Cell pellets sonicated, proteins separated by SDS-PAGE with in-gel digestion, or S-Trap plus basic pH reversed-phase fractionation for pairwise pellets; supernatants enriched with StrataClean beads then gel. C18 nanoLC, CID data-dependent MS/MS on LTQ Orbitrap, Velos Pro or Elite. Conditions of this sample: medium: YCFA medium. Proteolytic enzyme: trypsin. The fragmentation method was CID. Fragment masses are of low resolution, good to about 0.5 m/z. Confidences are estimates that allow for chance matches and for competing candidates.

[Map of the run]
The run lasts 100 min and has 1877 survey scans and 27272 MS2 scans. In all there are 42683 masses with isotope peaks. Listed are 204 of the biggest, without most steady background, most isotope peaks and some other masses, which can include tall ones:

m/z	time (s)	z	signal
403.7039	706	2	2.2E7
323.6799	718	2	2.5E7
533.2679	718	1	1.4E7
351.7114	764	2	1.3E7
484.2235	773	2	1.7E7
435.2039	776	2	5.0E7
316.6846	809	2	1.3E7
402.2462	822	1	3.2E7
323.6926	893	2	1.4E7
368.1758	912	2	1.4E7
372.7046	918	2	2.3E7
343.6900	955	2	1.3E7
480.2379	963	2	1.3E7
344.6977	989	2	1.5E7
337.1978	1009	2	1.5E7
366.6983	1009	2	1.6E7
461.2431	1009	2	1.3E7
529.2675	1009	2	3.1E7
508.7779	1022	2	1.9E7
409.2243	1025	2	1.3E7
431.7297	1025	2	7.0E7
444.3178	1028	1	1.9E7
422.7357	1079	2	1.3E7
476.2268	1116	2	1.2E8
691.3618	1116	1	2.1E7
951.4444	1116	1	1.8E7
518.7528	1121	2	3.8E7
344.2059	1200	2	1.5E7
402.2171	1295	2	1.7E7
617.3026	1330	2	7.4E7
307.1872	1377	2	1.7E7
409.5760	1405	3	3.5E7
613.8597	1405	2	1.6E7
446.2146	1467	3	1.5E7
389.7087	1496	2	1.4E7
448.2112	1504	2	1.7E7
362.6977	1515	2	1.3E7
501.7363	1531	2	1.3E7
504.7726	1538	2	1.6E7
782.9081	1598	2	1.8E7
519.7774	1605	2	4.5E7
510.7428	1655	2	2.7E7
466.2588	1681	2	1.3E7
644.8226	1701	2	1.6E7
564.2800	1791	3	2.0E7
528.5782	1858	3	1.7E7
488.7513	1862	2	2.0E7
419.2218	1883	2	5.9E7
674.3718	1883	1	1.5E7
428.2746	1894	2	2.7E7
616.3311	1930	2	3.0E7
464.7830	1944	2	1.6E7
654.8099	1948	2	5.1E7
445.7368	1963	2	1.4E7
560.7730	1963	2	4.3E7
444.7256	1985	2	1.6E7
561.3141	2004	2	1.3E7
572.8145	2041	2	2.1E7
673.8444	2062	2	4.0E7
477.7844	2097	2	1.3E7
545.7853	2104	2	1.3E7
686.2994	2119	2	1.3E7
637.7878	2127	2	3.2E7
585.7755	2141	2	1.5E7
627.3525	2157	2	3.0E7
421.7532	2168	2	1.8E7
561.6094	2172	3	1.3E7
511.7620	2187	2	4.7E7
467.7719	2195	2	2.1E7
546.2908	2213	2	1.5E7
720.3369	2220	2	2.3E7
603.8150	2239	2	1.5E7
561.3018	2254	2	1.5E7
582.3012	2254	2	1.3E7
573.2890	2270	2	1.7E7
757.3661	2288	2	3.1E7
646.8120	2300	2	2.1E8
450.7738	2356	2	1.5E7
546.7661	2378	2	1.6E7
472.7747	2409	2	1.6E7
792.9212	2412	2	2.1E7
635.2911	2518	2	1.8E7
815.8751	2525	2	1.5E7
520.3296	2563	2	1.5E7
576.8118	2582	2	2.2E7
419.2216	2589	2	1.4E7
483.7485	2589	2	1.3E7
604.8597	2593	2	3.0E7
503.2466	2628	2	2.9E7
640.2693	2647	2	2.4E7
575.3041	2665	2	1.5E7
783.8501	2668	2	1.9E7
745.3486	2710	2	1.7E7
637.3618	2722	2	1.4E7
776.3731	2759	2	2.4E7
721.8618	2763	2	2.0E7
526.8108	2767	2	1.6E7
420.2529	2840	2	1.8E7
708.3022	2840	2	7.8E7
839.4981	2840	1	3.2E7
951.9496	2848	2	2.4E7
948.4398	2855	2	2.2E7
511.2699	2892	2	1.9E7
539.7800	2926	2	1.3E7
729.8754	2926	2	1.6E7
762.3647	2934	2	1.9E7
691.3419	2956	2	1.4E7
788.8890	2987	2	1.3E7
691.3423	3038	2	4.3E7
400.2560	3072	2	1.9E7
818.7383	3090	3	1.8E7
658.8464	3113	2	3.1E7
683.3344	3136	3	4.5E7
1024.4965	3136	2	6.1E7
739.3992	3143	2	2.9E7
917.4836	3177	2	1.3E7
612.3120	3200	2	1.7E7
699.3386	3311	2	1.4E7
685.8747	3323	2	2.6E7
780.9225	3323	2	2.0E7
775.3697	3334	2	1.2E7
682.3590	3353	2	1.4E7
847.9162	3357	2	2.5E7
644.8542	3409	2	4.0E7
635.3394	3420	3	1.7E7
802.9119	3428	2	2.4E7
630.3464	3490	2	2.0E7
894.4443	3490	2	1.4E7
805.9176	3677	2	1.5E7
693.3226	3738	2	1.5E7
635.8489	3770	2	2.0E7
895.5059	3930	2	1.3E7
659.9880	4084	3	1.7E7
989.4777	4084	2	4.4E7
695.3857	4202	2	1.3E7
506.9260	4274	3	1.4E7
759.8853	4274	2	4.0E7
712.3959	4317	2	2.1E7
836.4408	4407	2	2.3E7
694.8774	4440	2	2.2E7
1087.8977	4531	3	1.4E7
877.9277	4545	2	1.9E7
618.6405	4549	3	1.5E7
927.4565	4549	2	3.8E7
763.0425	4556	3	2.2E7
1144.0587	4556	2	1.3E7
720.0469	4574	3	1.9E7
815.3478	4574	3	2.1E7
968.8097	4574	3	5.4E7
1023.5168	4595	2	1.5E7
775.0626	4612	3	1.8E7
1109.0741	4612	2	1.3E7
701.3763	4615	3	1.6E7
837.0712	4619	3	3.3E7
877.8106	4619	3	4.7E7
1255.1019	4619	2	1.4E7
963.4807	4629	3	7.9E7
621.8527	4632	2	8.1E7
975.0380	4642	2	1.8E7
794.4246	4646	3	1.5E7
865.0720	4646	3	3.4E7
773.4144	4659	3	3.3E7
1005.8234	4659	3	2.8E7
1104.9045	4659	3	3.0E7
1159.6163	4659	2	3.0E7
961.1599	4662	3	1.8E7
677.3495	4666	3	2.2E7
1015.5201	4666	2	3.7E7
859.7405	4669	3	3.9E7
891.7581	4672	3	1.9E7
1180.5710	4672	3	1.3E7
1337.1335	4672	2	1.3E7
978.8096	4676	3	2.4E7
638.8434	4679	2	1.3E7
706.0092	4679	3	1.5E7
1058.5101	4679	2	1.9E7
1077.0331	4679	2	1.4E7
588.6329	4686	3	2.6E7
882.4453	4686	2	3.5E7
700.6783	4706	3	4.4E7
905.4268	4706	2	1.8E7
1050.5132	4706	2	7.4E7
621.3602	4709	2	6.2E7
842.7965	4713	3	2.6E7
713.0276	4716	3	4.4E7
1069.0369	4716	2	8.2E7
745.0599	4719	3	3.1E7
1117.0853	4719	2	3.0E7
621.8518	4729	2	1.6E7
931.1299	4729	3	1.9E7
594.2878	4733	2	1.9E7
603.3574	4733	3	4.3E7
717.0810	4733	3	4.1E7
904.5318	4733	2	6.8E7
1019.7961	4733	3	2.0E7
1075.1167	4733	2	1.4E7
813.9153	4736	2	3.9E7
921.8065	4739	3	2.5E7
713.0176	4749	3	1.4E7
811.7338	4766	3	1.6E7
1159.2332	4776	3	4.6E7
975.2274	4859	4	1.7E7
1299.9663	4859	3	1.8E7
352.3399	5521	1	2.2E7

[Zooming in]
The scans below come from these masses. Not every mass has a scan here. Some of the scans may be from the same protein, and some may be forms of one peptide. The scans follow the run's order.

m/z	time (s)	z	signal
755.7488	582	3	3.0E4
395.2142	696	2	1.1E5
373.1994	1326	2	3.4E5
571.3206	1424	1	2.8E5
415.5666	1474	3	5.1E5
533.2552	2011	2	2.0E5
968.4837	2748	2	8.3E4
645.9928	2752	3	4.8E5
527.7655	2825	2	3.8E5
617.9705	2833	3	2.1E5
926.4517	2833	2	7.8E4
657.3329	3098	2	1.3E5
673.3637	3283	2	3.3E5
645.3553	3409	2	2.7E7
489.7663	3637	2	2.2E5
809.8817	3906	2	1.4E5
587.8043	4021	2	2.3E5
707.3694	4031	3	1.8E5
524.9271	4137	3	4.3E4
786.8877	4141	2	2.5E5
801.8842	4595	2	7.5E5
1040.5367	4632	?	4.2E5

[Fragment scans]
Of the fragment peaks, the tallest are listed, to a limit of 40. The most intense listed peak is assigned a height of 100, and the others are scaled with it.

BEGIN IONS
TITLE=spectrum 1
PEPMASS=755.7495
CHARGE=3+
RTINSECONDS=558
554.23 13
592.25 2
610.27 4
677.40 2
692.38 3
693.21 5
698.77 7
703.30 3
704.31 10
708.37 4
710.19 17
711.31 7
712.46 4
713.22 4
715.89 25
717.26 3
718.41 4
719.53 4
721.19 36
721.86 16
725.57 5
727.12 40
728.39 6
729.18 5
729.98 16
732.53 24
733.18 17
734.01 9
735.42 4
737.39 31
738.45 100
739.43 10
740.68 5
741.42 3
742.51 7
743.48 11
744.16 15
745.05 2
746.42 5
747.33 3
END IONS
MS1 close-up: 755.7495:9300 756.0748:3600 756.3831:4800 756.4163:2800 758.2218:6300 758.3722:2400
Candidates: no confident match

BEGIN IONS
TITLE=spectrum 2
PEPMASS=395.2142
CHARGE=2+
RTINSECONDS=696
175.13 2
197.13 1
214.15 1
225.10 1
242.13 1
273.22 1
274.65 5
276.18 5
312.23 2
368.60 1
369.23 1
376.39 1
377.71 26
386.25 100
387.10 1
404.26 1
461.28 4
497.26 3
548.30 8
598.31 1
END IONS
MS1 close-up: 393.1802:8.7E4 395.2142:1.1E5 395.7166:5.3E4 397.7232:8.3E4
Candidates:
1. QLSGQTR: confident
Interpreted peaks: 175.13 = y1 | 274.65 = y5^2 | 276.18 = y2 | 312.23 = b3-NH3 | 404.26 = y3 | 461.28 = y4 | 497.26 = b5-NH3 | 548.30 = y5

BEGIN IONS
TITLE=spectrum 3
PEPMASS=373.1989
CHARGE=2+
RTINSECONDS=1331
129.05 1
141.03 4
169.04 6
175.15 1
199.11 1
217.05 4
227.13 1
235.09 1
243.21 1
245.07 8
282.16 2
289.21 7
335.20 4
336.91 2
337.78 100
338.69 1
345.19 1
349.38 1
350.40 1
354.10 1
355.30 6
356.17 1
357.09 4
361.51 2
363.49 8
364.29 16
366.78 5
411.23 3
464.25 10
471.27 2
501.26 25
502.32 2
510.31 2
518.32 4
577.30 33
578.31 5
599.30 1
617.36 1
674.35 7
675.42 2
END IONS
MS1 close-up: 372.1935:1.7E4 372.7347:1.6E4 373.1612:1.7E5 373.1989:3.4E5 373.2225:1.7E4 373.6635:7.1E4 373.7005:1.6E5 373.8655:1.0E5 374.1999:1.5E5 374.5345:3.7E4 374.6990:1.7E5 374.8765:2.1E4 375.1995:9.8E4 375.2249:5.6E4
Candidates:
1. APIEMGK: confident
Interpreted peaks: 141.03 = a2 | 169.04 = b2 | 289.21 = y5^2 | 335.20 = y3 | 337.78 = y6^2 | 364.29 = precursor-H2O^2 | 411.23 = b4 | 464.25 = y4 | 577.30 = y5 | 578.31 = y5 M+1 | 674.35 = y6 | 675.42 = y6 M+1

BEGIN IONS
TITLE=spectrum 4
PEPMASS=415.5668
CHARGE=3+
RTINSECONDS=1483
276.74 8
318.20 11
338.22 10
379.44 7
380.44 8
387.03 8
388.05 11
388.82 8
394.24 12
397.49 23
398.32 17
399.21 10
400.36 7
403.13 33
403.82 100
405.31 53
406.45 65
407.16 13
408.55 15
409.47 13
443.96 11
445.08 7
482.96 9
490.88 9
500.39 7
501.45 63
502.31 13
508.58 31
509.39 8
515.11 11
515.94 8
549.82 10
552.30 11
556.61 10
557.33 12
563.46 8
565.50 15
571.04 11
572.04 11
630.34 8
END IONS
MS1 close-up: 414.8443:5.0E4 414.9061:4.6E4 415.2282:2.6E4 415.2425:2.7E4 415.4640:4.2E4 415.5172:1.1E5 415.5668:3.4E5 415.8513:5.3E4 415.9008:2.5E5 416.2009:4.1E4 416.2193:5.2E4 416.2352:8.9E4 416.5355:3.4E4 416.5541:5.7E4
Candidates: unidentified

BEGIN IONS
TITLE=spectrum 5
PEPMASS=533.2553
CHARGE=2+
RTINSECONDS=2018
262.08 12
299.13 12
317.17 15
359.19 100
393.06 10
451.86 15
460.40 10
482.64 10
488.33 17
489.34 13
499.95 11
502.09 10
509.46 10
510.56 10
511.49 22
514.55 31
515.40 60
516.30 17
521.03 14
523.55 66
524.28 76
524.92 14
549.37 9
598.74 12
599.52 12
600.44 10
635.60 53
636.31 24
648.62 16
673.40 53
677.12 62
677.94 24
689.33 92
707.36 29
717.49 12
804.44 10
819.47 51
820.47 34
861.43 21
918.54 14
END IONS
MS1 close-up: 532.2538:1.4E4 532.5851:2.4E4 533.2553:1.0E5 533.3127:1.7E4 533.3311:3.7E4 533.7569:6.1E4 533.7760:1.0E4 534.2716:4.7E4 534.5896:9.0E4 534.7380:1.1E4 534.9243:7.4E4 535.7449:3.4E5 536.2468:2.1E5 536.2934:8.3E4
Candidates:
1. FGGMGTGVPDK: confident
Interpreted peaks: 262.08 = b3 or y2 | 359.19 = y3 | 393.06 = b4 | 515.40 = y5 | 516.30 = y5 M+1 | 524.28 = precursor-H2O^2 | 673.40 = y7 | 689.33 = b8-H2O | 707.36 = b8 | 804.44 = y8 or b9 | 861.43 = y9 | 918.54 = y10

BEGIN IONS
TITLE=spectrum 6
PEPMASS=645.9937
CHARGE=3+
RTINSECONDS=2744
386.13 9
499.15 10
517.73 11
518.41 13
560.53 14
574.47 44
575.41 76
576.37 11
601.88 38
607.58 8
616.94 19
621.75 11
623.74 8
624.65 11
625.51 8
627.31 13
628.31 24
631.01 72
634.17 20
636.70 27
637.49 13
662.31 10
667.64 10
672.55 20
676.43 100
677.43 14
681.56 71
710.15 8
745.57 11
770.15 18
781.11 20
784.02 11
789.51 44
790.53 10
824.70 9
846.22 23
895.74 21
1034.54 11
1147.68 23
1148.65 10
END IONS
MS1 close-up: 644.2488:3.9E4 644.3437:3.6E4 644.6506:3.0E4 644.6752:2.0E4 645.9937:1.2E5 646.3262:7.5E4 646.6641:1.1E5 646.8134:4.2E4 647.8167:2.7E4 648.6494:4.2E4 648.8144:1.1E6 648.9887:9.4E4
Candidates:
1. DPGQTYKEDIITGAASAAK: confident
Interpreted peaks: 517.73 = b9^2 | 518.41 = y6 | 575.41 = y7 | 576.37 = y7 M+1 | 607.58 = y18^3 | 631.01 = b11^2 | 662.31 = b6 | 672.55 = b12-H2O^2 | 676.43 = y8 | 677.43 = y8 M+1 | 681.56 = b12^2 | 710.15 = b13^2 | 745.57 = b14^2 | 770.15 = y15^2 | 781.11 = b15^2 | 789.51 = y9 | 824.70 = b16^2 | 895.74 = b18^2 | 1034.54 = b9 | 1147.68 = b10 | 1148.65 = b10 M+1

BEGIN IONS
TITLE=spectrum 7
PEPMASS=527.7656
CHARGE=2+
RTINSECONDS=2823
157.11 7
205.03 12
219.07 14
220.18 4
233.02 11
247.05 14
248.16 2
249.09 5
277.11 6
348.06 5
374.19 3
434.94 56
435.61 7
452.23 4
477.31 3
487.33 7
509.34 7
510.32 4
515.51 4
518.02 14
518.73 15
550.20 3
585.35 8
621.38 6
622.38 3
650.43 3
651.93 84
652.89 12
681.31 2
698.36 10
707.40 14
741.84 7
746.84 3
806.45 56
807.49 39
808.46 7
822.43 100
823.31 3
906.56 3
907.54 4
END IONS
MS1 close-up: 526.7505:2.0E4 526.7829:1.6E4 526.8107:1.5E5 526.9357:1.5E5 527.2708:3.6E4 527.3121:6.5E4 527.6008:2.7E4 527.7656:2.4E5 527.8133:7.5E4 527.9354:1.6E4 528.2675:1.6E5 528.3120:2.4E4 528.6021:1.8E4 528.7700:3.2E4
Candidates:
1. TMDGYLNLK: confident
Interpreted peaks: 205.03 = a2 | 233.02 = b2 | 348.06 = b3 | 374.19 = y3 | 477.31 = y8^2 | 487.33 = y4 | 518.73 = precursor-H2O^2 | 550.20 = b5-H2O | 650.43 = y5 | 681.31 = b6 | 707.40 = y6 | 822.43 = y7 | 823.31 = y7 M+1

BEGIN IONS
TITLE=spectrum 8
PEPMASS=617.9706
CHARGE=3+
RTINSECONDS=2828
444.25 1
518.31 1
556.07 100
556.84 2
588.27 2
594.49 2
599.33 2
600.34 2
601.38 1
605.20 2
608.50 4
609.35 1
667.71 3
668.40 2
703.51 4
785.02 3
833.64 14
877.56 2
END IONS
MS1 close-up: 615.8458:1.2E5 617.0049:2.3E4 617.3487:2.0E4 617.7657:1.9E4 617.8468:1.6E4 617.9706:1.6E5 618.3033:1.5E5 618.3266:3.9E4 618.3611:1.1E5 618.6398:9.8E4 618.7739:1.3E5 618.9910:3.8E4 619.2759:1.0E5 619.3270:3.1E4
Candidates:
1. ADPYANFSELRPGTASR: fairly confident
Interpreted peaks: 556.07 = y15^3 | 667.71 = y12^2 | 703.51 = y13^2 | 785.02 = y14^2 | 833.64 = y15^2

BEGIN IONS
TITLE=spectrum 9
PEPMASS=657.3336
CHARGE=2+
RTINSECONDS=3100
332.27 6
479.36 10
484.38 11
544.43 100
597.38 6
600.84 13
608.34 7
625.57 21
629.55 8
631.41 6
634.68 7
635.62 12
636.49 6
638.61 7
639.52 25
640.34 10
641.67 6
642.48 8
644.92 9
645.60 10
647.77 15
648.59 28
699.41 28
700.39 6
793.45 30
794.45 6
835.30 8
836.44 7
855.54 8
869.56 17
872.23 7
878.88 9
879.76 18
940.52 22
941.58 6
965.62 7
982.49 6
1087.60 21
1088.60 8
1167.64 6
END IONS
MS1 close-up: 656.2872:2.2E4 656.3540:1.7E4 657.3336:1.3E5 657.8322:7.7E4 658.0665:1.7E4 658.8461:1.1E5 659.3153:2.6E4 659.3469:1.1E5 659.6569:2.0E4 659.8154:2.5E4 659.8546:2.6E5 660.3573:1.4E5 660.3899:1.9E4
Candidates:
1. LLFM(ox)GQEFGQK: confident
Interpreted peaks: 332.27 = y3 | 479.36 = y4 | 544.43 = y9^2 | 600.84 = y10^2 | 608.34 = y5 | 648.59 = precursor-H2O^2 | 793.45 = y7 | 794.45 = y7 M+1 | 940.52 = y8 | 941.58 = y8 M+1 | 965.62 = b8-NH3 | 982.49 = b8 | 1087.60 = y9 | 1088.60 = y9 M+1 | 1167.64 = b10

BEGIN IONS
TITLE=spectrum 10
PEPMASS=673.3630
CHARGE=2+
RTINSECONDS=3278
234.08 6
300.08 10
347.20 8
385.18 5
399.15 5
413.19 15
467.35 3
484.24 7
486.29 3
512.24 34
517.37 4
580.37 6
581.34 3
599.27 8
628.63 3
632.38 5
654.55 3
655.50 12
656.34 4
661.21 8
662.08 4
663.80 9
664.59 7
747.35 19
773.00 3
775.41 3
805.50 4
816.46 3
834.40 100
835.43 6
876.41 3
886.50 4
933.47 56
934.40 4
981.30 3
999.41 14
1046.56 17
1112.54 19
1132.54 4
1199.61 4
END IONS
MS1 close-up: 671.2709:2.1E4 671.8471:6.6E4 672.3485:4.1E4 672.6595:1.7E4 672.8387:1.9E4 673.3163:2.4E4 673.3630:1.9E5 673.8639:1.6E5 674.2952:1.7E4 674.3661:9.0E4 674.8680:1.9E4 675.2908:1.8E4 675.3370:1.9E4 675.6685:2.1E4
Candidates:
1. ADILVSDDGIISK: confident
Interpreted peaks: 234.08 = y2 | 300.08 = b3 | 347.20 = y3 | 385.18 = a4 | 413.19 = b4 | 467.35 = y9^2 | 484.24 = a5 | 512.24 = b5 | 517.37 = y5 | 580.37 = y11^2 | 599.27 = b6 | 632.38 = y6 | 747.35 = y7 | 816.46 = y8-H2O | 834.40 = y8 | 835.43 = y8 M+1 | 886.50 = b9 | 933.47 = y9 | 934.40 = y9 M+1 | 999.41 = b10 | 1046.56 = y10 | 1112.54 = b11 | 1199.61 = b12

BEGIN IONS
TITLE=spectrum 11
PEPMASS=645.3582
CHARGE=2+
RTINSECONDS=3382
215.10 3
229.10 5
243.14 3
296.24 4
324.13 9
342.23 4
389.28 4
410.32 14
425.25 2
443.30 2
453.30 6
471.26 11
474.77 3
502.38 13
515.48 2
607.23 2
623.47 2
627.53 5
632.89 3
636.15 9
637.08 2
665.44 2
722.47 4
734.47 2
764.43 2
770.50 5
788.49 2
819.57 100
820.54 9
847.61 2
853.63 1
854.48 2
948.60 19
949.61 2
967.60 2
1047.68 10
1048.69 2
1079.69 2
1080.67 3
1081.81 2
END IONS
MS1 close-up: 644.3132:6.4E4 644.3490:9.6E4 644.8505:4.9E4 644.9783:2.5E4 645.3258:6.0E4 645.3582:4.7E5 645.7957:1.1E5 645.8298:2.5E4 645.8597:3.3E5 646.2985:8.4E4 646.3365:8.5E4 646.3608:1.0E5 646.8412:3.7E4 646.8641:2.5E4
Candidates:
1. ELVEPGYLTIR: confident
Interpreted peaks: 215.10 = a2 | 243.14 = b2 | 324.13 = b3-H2O or y5-H2O^2 | 342.23 = b3 | 389.28 = y3 | 410.32 = y7^2 | 453.30 = b4-H2O | 471.26 = b4 | 474.77 = y8^2 | 502.38 = y4 | 636.15 = precursor-H2O^2 | 722.47 = y6 | 770.50 = b7-H2O | 788.49 = b7 | 819.57 = y7 | 820.54 = y7 M+1 | 948.60 = y8 | 949.61 = y8 M+1 | 1047.68 = y9 | 1048.69 = y9 M+1

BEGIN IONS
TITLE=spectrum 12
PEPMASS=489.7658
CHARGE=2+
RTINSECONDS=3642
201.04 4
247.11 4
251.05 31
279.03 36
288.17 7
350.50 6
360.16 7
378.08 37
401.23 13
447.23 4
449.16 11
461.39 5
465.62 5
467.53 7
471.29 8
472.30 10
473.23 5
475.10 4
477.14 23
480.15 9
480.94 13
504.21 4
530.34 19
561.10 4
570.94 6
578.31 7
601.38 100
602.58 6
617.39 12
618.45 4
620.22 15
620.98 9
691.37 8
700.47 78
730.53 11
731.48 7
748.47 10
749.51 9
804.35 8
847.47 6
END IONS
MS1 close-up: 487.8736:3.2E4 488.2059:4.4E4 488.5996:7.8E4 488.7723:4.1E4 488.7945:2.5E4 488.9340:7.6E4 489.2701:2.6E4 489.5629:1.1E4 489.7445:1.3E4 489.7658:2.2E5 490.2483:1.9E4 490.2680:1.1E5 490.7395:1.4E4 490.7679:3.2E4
Candidates:
1. DYVAELLR: confident
Interpreted peaks: 251.05 = a2 | 279.03 = b2 | 288.17 = y2 | 360.16 = b3-H2O | 378.08 = b3 | 401.23 = y3 | 449.16 = b4 | 480.94 = precursor-H2O^2 | 530.34 = y4 | 578.31 = b5 | 601.38 = y5 | 602.58 = y5 M+1 | 691.37 = b6 | 700.47 = y6 | 804.35 = b7

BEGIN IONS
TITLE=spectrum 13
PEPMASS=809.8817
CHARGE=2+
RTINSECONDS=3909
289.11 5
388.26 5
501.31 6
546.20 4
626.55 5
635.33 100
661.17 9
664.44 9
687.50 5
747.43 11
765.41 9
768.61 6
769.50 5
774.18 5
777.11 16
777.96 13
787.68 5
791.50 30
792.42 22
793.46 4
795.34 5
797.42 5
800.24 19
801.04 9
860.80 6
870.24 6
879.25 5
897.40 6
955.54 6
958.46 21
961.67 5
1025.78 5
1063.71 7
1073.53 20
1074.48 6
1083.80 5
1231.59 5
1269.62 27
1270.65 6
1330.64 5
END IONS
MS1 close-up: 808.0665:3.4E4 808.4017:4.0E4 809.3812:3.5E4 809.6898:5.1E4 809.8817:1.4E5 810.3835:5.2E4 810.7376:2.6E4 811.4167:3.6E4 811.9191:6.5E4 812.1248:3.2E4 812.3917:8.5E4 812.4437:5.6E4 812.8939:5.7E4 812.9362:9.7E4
Candidates:
1. YGEPVDFM(ox)YLVNR: confident
Interpreted peaks: 289.11 = y2 | 388.26 = y3 | 501.31 = y4 | 546.20 = b5 | 635.33 = y10^2 | 661.17 = b6 | 664.44 = y5 | 955.54 = b8 | 958.46 = y7 | 1073.53 = y8 | 1074.48 = y8 M+1 | 1231.59 = b10 | 1269.62 = y10 | 1270.65 = y10 M+1 | 1330.64 = b11

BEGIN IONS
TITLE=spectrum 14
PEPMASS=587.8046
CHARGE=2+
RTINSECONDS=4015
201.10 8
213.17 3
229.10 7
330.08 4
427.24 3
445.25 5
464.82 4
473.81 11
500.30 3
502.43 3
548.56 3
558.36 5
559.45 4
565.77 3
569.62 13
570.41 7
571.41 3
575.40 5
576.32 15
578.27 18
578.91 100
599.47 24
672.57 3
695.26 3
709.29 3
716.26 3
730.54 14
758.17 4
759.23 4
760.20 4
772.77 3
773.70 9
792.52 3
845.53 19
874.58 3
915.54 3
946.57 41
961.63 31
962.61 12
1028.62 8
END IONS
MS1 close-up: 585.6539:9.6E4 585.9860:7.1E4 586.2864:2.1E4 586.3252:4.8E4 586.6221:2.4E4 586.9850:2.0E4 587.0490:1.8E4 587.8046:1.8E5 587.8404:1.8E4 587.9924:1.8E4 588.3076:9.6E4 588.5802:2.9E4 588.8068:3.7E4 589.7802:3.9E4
Candidates:
1. DLTDMPELIK: confident
Interpreted peaks: 201.10 = a2 | 229.10 = b2 | 427.24 = b4-H2O | 445.25 = b4 | 473.81 = y8^2 | 502.43 = y4 | 558.36 = b5-H2O | 576.32 = b5 | 578.91 = precursor-H2O^2 | 599.47 = y5 | 730.54 = y6 | 845.53 = y7 | 915.54 = b8 | 946.57 = y8 | 1028.62 = b9

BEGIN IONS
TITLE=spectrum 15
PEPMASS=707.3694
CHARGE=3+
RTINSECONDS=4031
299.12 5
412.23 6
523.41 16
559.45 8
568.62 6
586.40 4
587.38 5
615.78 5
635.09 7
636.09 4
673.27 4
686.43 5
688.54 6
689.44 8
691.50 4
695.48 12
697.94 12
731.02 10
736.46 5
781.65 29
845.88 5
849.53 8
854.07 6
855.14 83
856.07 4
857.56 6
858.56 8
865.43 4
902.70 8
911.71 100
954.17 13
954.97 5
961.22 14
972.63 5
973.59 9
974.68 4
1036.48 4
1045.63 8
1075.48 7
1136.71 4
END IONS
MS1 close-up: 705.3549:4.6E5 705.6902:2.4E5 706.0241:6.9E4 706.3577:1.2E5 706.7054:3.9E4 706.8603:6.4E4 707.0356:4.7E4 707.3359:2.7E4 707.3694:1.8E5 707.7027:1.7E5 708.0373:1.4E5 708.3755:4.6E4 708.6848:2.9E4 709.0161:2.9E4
Candidates:
1. AGAVLFTDDGKPVIEESLMK: confident
Interpreted peaks: 299.12 = b4 | 412.23 = b5 | 523.41 = y9^2 | 559.45 = b6 | 615.78 = y11^2 | 673.27 = y12^2 | 731.02 = y13^2 | 736.46 = y6 | 781.65 = y14^2 | 849.53 = y7 | 855.14 = y15^2 | 865.43 = b17^2 | 902.70 = y16-H2O^2 | 911.71 = y16^2 | 961.22 = y17^2 | 1045.63 = y9 | 1075.48 = b11

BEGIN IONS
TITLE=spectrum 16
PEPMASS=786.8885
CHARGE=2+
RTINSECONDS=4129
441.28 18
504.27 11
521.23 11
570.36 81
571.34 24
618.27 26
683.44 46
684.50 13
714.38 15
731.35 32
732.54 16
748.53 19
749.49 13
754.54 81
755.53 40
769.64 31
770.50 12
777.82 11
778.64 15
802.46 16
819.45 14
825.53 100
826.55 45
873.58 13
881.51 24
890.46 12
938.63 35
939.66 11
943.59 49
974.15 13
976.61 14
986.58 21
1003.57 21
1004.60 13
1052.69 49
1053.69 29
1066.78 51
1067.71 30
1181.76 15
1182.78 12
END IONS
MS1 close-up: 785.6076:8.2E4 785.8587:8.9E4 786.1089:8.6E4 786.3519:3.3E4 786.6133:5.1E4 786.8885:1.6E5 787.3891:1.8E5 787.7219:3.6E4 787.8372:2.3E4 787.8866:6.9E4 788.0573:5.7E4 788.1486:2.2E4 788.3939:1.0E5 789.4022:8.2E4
Candidates:
1. YGGNENLAAIEFFK: confident
Interpreted peaks: 441.28 = y3 | 504.27 = b5-NH3 | 521.23 = b5 | 570.36 = y4 | 571.34 = y4 M+1 | 618.27 = b6-NH3 | 683.44 = y5 | 684.50 = y5 M+1 | 731.35 = b7-NH3 | 732.54 = b7-NH3 M+1 | 748.53 = b7 | 754.54 = y6 | 755.53 = y6 M+1 | 777.82 = precursor-H2O^2 | 802.46 = b8-NH3 | 819.45 = b8 | 825.53 = y7 | 826.55 = y7 M+1 | 890.46 = b9 | 938.63 = y8 | 939.66 = y8 M+1 | 986.58 = b10-NH3 | 1003.57 = b10 | 1004.60 = b10 M+1 | 1052.69 = y9 | 1053.69 = y9 M+1 | 1181.76 = y10 | 1182.78 = y10 M+1

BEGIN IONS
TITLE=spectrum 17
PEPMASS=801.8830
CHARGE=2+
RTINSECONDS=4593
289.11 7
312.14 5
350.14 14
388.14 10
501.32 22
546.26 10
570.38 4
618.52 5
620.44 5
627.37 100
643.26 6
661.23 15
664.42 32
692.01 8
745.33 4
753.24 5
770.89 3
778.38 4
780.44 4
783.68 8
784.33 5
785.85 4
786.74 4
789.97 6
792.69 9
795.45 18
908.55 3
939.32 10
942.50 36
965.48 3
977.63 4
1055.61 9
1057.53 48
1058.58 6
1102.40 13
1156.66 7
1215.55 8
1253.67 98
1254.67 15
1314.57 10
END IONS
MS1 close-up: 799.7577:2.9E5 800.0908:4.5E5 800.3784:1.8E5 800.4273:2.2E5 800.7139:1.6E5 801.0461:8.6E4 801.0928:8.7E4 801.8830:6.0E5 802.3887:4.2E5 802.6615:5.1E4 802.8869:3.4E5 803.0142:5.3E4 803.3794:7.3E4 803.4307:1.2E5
Against scan 13, the neutral mass is about 16.00 Da lighter. The peaks in common include scan 13's b5, b6, y2, y3, y4 and y5. Shifted by that mass: scan 13's b8 to 939.32, b10 to 1215.55, b11 to 1314.57, y7 to 942.50, y8 to 1057.53.
Candidates:
1. YGEPVDFMYLVNR: confident
Interpreted peaks: 289.11 = y2 | 350.14 = b3 | 388.14 = y3 | 501.32 = y4 | 546.26 = b5 | 627.37 = y10^2 | 643.26 = b6-H2O | 661.23 = b6 | 664.42 = y5 | 692.01 = y11^2 | 778.38 = y6-NH3 | 780.44 = a7 | 792.69 = precursor-H2O^2 | 795.45 = y6 | 939.32 = b8 | 942.50 = y7 | 1057.53 = y8 | 1058.58 = y8 M+1 | 1102.40 = b9 | 1156.66 = y9 | 1215.55 = b10 | 1253.67 = y10 | 1254.67 = y10 M+1 | 1314.57 = b11

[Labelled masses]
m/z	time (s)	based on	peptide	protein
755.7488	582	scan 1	unknown	-
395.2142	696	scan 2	QLSGQTR	dxs
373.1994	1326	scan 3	APIEMGK	dxs
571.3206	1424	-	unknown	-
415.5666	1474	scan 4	unknown	-
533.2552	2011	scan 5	FGGMGTGVPDK	glgB
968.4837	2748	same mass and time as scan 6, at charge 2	DPGQTYKEDIITGAASAAK	pyrC
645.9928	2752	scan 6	DPGQTYKEDIITGAASAAK	pyrC
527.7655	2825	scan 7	TMDGYLNLK	dxs
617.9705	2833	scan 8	ADPYANFSELRPGTASR	glgB
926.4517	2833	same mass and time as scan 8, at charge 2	ADPYANFSELRPGTASR	glgB
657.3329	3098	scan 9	LLFM(ox)GQEFGQK	glgB
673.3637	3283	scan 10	ADILVSDDGIISK	pyrC
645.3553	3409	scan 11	ELVEPGYLTIR	pyrC
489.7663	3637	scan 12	DYVAELLR	glgB
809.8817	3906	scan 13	YGEPVDFM(ox)YLVNR	glgB
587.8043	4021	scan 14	DLTDMPELIK	pyrC
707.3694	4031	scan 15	AGAVLFTDDGKPVIEESLMK	pyrC
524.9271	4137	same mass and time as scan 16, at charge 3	YGGNENLAAIEFFK	glgB
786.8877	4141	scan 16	YGGNENLAAIEFFK	glgB
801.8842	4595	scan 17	YGEPVDFMYLVNR	glgB
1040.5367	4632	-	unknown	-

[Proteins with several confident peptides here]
- Scans 2, 3 and 7: 3 peptides of 1-deoxy-D-xylulose-5-phosphate synthase (dxs, A0A1M6CFD0, Butyrivibrio fibrisolvens). These scans cover residues 196-204, 210-216 and 483-489 of its 624 residues.
- Scans 5, 8, 9, 12, 13, 16 and 17: 6 peptides of 1,4-alpha-glucan branching enzyme GlgB (glgB, A0A1M5ZPA4, Butyrivibrio fibrisolvens). These scans cover residues 104-120, 219-231, 334-347, 472-482, 506-513 and 592-602 of its 722 residues.
- Scans 6, 10, 11, 14 and 15: 5 peptides of Dihydroorotase (pyrC, A0A1M6B5T2, Butyrivibrio fibrisolvens). These scans cover residues 20-32, 71-89, 139-168 and 343-353 of its 429 residues.